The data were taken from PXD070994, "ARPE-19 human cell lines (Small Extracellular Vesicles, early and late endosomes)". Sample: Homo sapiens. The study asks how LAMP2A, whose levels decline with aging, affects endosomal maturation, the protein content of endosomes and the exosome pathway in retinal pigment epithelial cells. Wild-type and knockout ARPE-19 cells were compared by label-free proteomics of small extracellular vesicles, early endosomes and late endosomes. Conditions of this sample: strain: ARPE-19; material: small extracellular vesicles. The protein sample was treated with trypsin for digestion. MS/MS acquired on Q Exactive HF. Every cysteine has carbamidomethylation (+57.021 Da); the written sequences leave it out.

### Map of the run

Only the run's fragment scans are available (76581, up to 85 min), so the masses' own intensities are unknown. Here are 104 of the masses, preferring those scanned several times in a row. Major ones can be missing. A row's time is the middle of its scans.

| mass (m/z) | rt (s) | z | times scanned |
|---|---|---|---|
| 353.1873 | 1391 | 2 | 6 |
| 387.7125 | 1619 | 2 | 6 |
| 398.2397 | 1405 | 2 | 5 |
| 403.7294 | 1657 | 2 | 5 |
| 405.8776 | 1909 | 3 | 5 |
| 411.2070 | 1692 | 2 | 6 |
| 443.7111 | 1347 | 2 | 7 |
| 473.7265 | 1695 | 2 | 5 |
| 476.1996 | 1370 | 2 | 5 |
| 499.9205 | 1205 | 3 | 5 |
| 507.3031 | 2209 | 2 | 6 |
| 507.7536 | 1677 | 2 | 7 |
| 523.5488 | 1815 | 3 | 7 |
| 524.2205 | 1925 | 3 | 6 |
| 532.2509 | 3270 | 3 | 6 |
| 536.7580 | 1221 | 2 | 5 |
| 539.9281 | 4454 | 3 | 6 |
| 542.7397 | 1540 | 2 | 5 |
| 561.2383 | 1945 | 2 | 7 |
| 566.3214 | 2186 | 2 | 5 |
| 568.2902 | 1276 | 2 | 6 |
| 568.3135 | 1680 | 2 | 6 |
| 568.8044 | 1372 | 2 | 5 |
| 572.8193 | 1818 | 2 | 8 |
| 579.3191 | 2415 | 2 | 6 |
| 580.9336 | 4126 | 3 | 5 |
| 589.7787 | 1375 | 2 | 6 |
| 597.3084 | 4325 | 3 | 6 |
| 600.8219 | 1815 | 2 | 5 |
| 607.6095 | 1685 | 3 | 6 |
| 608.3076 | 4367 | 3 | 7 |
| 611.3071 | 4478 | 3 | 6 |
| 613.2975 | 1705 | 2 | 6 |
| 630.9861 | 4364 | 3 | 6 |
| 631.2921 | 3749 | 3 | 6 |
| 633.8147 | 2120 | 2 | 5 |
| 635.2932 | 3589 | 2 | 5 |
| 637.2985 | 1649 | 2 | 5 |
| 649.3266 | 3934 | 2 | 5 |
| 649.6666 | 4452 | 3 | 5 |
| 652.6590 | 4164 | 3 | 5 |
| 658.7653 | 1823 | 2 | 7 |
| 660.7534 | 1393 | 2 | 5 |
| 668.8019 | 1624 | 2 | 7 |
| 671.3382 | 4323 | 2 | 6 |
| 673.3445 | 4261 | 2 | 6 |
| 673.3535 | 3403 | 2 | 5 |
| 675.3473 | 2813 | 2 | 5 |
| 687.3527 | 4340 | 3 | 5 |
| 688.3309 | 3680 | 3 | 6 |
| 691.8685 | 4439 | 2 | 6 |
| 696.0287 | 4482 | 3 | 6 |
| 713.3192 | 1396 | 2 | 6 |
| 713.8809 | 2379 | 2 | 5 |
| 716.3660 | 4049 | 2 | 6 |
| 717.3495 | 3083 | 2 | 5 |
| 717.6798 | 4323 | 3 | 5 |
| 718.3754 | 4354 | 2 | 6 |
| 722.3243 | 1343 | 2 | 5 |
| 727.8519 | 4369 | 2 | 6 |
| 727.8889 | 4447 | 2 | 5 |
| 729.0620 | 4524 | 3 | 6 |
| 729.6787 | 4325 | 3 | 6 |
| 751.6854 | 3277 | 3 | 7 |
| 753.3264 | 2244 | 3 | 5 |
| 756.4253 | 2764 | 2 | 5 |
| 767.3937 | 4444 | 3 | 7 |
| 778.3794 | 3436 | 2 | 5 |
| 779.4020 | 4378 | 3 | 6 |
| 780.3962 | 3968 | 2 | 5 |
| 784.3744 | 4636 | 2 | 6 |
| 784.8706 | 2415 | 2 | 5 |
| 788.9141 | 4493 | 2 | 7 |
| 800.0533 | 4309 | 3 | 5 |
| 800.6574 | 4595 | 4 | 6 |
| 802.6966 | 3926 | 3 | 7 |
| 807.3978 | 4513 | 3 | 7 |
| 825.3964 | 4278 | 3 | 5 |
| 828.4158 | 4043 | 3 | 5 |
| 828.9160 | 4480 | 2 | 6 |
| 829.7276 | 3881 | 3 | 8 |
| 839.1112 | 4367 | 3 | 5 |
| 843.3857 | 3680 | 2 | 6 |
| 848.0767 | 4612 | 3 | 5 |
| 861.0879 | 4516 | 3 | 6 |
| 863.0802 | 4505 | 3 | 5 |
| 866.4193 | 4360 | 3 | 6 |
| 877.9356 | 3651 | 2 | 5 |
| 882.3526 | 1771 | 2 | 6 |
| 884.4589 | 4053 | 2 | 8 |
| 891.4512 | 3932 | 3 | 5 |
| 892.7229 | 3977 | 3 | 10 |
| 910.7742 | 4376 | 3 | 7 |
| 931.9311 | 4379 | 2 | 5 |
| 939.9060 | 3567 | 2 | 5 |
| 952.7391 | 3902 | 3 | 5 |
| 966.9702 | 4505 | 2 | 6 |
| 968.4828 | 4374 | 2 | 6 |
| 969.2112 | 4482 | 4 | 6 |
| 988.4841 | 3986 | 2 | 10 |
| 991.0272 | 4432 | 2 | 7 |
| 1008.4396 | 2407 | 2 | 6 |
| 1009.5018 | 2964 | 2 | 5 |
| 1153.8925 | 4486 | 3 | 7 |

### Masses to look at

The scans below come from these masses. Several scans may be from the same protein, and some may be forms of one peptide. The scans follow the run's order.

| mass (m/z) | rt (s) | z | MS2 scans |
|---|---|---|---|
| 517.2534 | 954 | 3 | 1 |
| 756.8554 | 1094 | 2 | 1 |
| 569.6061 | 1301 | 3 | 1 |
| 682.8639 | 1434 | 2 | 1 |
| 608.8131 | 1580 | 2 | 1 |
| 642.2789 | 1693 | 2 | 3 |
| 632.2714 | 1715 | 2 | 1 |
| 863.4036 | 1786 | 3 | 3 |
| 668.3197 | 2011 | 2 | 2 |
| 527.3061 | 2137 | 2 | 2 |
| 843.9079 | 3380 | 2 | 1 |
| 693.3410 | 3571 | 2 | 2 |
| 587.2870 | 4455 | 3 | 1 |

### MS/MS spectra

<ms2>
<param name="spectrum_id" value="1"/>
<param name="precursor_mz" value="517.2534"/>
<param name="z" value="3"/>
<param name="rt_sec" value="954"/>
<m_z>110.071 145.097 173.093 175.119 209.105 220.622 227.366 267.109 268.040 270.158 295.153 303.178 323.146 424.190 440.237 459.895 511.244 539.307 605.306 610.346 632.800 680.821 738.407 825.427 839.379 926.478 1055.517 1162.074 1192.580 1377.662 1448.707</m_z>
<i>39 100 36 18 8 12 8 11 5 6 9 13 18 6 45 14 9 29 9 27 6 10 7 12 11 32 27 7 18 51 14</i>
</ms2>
Likeliest peptide: TAGGAHETSQAVHQR
Probability: 0.99
Annotated peaks:
mz,ion
110.071,immonium H
145.097,a(2)
173.093,b(2)
175.119,y(1)
209.105,int(AH)
220.622,y(3)++
267.109,int(HE)
270.158,y(4)++
303.178,y(2)
323.146,int(GGAH)
440.237,y(3)
459.895,y(13)+++
511.244,parent-H2O+++
539.307,y(4)
610.346,y(5)
680.821,y(13)-NH3++
738.407,y(6)
825.427,y(7)
926.478,y(8)
1055.517,y(9)
1192.580,y(10)
1377.662,y(13)
1448.707,y(14)

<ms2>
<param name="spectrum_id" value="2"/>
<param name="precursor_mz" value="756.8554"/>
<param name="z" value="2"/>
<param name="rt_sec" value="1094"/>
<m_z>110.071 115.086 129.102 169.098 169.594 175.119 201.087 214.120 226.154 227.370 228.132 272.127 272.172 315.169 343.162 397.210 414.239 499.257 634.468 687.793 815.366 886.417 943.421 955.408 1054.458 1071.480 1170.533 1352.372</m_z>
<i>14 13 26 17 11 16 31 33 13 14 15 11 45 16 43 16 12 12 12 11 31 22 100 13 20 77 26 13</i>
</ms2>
Likeliest peptide: AAAEVQGAGNENEPR
Probability: 0.99
Annotated peaks:
mz,ion
115.086,a(2)
175.119,y(1)
201.087,int(AE)
214.120,b(3)
272.127,int(AAE)
272.172,y(2)
315.169,a(4)
343.162,b(4)
815.366,y(7)
886.417,y(8)
943.421,y(9)
1054.458,y(10)-NH3
1071.480,y(10)

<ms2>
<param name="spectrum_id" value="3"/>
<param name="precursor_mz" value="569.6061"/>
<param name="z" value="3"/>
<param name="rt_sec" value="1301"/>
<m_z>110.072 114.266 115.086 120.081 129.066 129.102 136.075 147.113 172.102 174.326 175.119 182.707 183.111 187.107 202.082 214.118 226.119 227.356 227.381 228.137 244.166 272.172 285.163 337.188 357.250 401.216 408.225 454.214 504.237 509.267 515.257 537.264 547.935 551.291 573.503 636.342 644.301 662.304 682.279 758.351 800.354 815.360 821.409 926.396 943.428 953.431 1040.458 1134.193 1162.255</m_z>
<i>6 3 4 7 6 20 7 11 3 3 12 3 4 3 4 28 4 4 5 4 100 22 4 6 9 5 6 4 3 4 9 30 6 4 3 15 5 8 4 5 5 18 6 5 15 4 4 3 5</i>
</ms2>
Compared with scan 2, the neutral mass is about 194.10 Da heavier. The peaks in common include that scan's y(1), y(2), y(7) and y(9). Moved by the same mass: that scan's b(3) to 408.225 (b(5) here), b(4) to 537.264 (b(6) here).
Likeliest peptide: PPAAAEVQGAGNENEPR
Probability: 0.99
Annotated peaks:
mz,ion
175.119,y(1)
214.118,int(AAA)
272.172,y(2)
337.188,b(4)
401.216,y(3)
408.225,b(5)
515.257,y(4)
537.264,b(6)
636.342,b(7)
644.301,y(5)
758.351,y(6)
815.360,y(7)
821.409,b(9)
926.396,y(9)-NH3
943.428,y(9)

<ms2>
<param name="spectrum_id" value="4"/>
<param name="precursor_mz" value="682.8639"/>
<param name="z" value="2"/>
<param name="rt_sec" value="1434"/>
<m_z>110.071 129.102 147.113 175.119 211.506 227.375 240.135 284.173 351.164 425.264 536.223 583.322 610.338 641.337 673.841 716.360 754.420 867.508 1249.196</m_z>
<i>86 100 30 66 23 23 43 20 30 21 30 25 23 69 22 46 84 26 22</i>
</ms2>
Likeliest peptide: (-17.03)-QKEELLTQQHK
Probability: 0.90
Annotated peaks:
mz,ion
110.071,immonium H
129.102,y(1)-H2O
147.113,y(1)
240.135,b(2)
284.173,y(2)
351.164,b(3)-H2O
641.337,y(5)
754.420,y(6)
867.508,y(7)

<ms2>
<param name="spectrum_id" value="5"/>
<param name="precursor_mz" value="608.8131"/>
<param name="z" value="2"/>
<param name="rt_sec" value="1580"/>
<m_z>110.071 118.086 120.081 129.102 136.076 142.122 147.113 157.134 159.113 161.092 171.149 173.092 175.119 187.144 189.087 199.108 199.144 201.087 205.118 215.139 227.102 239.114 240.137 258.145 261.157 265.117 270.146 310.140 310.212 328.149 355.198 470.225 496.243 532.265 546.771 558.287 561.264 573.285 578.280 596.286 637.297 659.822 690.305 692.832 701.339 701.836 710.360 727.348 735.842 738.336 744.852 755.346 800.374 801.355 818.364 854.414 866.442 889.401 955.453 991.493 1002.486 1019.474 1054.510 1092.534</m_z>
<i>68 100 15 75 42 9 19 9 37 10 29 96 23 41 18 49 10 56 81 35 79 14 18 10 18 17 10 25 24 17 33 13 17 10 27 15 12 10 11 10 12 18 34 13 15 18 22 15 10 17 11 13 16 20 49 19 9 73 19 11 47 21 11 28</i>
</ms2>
Likeliest peptide: LTLAQEEEQR
Probability: 0.99
Annotated peaks:
mz,ion
175.119,y(1)
187.144,a(2)
215.139,b(2)
310.212,b(3)-H2O
561.264,y(4)
690.305,y(5)
818.364,y(6)
889.401,y(7)
1002.486,y(8)

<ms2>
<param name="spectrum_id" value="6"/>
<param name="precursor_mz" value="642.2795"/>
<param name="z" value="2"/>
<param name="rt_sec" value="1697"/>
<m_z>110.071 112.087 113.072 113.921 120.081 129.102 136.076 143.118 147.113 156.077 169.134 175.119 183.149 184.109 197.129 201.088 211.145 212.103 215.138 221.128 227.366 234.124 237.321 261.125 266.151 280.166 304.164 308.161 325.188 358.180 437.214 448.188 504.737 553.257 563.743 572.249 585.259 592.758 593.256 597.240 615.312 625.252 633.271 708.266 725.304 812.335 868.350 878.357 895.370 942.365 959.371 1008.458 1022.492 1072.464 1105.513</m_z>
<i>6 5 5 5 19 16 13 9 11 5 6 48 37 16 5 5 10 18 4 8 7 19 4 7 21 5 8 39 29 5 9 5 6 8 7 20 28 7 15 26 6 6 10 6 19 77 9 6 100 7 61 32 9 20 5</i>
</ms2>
Likeliest peptide: NPIM(+15.99)SQCFDR
Probability: 0.99
Annotated peaks:
mz,ion
112.087,immonium R-NH3
120.081,immonium F
175.119,y(1)
183.149,int(PI-CO)
184.109,a(2)
211.145,int(PI)
212.103,b(2)
261.125,int(IM(+15.99))
308.161,b(3)-NH3
325.188,b(3)
358.180,int(PIM(+15.99))
437.214,y(3)
553.257,y(9)-CH4SO++
585.259,y(9)++
597.240,y(4)
633.271,parent-H2O++
725.304,y(5)
812.335,y(6)
895.370,y(7)-CH4SO
959.371,y(7)
1008.458,y(8)-CH4SO
1072.464,y(8)
1105.513,y(9)-CH4SO

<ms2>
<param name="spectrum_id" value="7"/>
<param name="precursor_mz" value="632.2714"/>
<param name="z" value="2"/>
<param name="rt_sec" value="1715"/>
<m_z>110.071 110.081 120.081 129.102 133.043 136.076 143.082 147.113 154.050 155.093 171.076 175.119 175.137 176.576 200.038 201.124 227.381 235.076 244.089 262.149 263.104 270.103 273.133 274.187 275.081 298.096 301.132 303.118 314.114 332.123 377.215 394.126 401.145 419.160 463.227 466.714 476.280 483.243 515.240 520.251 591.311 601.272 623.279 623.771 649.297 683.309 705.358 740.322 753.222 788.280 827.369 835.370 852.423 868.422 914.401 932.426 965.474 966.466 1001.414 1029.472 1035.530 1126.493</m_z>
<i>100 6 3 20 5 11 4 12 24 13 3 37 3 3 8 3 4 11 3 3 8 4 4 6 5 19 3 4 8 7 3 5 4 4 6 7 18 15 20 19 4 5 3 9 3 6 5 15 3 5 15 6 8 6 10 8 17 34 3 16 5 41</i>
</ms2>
Likeliest peptide: SM(+15.99)PPSFGYSM(+15.99)K
Probability: 0.95
Annotated peaks:
mz,ion
120.081,immonium F
129.102,y(1)-H2O
136.076,immonium Y
147.113,y(1)
171.076,b(2)-CH4SO
235.076,b(2)
301.132,y(5)++
314.114,b(3)-H2O
332.123,b(3)
466.714,y(8)++
483.243,y(9)-CH4SO++
515.240,y(9)++
601.272,y(5)
623.279,parent-H2O++
623.771,parent-NH3++
649.297,int(PPSFGY)
835.370,y(7)
868.422,y(8)-CH4SO
914.401,y(8)-H2O
932.426,y(8)
965.474,y(9)-CH4SO
1029.472,y(9)

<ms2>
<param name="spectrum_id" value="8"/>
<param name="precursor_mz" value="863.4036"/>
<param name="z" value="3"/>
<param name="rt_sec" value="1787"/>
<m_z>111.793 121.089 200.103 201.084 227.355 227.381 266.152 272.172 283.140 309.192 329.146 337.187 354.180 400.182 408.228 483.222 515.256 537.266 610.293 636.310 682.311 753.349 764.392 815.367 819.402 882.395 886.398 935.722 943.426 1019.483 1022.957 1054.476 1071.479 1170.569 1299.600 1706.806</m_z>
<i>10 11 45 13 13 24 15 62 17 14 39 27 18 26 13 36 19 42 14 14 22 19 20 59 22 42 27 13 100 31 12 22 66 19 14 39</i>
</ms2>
Compared with scan 3, the neutral mass is about 881.39 Da heavier. Recurring here: scan 3's y(2), y(4), y(7) and y(9).
Likeliest peptide: AQEAPGQAEPPAAAEVQGAGNENEPR
Probability: 0.99
Annotated peaks:
mz,ion
200.103,b(2)
266.152,int(PPA)
272.172,y(2)
283.140,int(PGQ)
329.146,b(3)
337.187,int(PPAA)
354.180,int(APGQ)
400.182,b(4)
483.222,int(PGQAE)
515.256,y(4)
537.266,int(PPAAAE)
682.311,b(7)
753.349,b(8)
815.367,y(7)
882.395,b(9)
886.398,y(8)
943.426,y(9)
1071.479,y(10)
1170.569,y(11)
1299.600,y(12)
1706.806,y(17)

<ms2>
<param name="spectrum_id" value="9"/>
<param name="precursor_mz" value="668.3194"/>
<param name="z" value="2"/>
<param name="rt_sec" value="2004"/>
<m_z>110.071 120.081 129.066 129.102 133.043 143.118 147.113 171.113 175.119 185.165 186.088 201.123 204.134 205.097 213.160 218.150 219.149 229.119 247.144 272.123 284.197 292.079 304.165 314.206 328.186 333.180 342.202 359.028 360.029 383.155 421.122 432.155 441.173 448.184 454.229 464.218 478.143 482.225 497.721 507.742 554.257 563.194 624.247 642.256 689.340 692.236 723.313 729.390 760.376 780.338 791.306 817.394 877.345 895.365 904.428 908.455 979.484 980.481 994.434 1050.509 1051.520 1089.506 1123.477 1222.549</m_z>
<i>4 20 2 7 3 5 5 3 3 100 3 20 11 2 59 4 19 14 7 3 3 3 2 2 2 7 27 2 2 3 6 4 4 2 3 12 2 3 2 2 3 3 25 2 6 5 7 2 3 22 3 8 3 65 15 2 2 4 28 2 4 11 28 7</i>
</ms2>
Likeliest peptide: IVEVN(+0.98)GVCMEGK
Probability: 0.99
Annotated peaks:
mz,ion
129.102,y(1)-H2O
133.043,immonium C(cam)
147.113,y(1)
185.165,a(2)
201.123,int(VE-CO)
204.134,y(2)
213.160,b(2)
229.119,int(VE)
272.123,int(VN(+0.98)G)
292.079,int(CM)
314.206,a(3)
328.186,int(VEV)
333.180,y(3)
342.202,b(3)
421.122,int(CME)
432.155,int(N(+0.98)GVC)
448.184,y(8)++
464.218,y(4)
478.143,int(CMEG)
497.721,y(9)++
624.247,y(5)
723.313,y(6)
780.338,y(7)
895.365,y(8)
994.434,y(9)
1123.477,y(10)
1222.549,y(11)

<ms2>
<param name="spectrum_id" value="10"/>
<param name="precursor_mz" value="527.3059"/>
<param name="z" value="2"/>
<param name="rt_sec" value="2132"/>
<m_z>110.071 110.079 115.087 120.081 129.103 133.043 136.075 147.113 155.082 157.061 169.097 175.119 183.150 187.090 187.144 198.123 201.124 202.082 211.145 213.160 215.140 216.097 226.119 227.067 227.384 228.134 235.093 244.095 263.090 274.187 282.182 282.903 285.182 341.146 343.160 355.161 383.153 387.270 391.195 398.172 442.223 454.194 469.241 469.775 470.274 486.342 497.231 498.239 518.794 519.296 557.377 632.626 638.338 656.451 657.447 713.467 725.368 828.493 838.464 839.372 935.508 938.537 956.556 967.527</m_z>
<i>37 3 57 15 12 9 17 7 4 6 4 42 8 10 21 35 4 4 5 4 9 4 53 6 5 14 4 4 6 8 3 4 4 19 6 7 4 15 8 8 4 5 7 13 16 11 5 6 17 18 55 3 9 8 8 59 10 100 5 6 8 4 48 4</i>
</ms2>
Likeliest peptide: PQDGVAVLVR
Probability: 0.99
Annotated peaks:
mz,ion
175.119,y(1)
198.123,a(2)
213.160,int(VL)
216.097,int(QD-CO)
226.119,b(2)
228.134,int(GVA)
244.095,int(QD)
274.187,y(2)
341.146,b(3)
343.160,int(DGVA)
387.270,y(3)
398.172,b(4)
469.241,a(5)
469.775,y(9)-H2O++
470.274,y(9)-NH3++
486.342,y(4)
497.231,b(5)
518.794,parent-NH3++
519.296,parent-NH3++ 13C
557.377,y(5)
656.451,y(6)
713.467,y(7)
828.493,y(8)
938.537,y(9)-H2O
956.556,y(9)

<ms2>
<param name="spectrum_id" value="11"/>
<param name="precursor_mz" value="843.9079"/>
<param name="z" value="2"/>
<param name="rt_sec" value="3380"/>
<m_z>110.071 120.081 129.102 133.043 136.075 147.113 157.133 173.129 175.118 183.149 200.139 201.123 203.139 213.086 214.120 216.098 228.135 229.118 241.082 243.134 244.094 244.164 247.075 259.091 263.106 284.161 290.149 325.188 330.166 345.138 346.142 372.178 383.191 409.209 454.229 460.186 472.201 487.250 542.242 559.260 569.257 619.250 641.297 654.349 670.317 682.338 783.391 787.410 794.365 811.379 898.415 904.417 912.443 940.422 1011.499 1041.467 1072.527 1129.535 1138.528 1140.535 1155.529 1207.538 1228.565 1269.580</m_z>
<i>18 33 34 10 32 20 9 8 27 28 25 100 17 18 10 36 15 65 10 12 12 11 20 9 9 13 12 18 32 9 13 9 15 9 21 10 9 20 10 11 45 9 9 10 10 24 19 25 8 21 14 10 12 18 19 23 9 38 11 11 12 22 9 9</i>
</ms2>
Likeliest peptide: DITPINEDIEETNIA
Probability: 0.99
Annotated peaks:
mz,ion
201.123,a(2)
203.139,y(2)
229.118,b(2)
325.188,int(PIN)
330.166,b(3)
345.138,int(ETN)
372.178,int(IEE)
409.209,b(4)-H2O
454.229,int(PINE)
472.201,int(INED)
569.257,int(PINED)
654.349,b(6)
682.338,int(PINEDI)
783.391,b(7)
898.415,b(8)
904.417,y(8)
1011.499,b(9)
1140.535,b(10)
1269.580,b(11)

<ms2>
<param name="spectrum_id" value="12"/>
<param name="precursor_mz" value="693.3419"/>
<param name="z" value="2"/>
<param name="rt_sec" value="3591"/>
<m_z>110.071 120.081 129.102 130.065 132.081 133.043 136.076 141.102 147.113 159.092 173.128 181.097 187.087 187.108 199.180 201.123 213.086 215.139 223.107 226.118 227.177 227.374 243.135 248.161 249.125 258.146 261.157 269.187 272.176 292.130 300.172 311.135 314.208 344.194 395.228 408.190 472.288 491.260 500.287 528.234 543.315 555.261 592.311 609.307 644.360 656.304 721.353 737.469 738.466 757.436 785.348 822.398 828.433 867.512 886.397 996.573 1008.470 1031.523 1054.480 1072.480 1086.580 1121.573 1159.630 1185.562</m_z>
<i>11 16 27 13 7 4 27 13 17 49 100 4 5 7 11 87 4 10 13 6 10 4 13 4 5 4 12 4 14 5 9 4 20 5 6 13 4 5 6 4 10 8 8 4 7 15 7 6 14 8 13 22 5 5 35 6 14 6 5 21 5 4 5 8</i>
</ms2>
Likeliest peptide: SLLWTETFM(+15.99)NK
Probability: 0.99
Annotated peaks:
mz,ion
120.081,immonium F
129.102,y(1)-H2O
147.113,y(1)
159.092,immonium W
173.128,a(2)
199.180,int(LL-CO)
201.123,b(2)
227.177,int(LL)
249.125,int(TF)
261.157,y(2)
272.176,int(LW-CO)
300.172,int(LW)
314.208,b(3)
344.194,y(3)-CH4SO
408.190,y(3)
491.260,y(4)-CH4SO
500.287,b(4)
528.234,y(8)-NH3++
555.261,y(4)
592.311,y(5)-CH4SO
656.304,y(5)
721.353,y(6)-CH4SO
785.348,y(6)
822.398,y(7)-CH4SO
886.397,y(7)
1054.480,y(8)-H2O
1072.480,y(8)
1185.562,y(9)

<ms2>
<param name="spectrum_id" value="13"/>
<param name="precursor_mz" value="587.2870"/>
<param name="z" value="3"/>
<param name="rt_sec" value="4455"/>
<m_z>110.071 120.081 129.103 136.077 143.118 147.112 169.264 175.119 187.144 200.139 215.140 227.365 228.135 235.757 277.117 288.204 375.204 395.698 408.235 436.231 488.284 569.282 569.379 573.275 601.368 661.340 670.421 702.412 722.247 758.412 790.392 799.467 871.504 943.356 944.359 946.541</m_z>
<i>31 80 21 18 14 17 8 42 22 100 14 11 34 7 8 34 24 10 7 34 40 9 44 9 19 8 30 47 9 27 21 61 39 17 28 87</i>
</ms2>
Likeliest peptide: not identified

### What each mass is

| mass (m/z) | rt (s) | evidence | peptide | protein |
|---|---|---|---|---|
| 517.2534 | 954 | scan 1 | TAGGAHETSQAVHQR | EVC |
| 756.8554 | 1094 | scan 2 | AAAEVQGAGNENEPR | NHERF1 |
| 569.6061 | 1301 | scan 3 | PPAAAEVQGAGNENEPR | NHERF1 |
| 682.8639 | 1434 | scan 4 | (-17.03)-QKEELLTQQHK | EVC |
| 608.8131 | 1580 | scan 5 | LTLAQEEEQR | EVC |
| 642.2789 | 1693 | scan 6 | NPIM(+15.99)SQCFDR | MYO1C |
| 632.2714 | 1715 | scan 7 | SM(+15.99)PPSFGYSM(+15.99)K | ITGAV |
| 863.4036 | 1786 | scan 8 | AQEAPGQAEPPAAAEVQGAGNENEPR | NHERF1 |
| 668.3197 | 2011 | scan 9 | IVEVN(+0.98)GVCMEGK | NHERF1 |
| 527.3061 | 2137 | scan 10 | PQDGVAVLVR | MYO1C |
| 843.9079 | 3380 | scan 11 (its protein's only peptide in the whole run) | DITPINEDIEETNIA | BTC (rests on one peptide) |
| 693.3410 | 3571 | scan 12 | SLLWTETFM(+15.99)NK | ITGAV |
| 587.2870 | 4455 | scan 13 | unassigned | - |

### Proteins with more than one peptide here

- Scans 1, 4 and 5: 3 peptides of EvC complex member EVC (EVC, P57679). These scans cover residues 417-427, 462-471 and 840-854 of its 992 residues.
- Scans 2, 3, 8 and 9: 4 peptides of Na(+)/H(+) exchange regulatory cofactor NHE-RF1 (NHERF1, O14745). These scans cover residues 113-138 and 199-210 of its 358 residues.
- Scans 6 and 10: 2 peptides of Unconventional myosin-Ic (MYO1C, O00159). These scans cover residues 579-588 and 690-699 of its 1063 residues.
- Scans 7 and 12: 2 peptides of Integrin alpha-V (ITGAV, P06756). These scans cover residues 429-439 and 931-941 of its 1048 residues.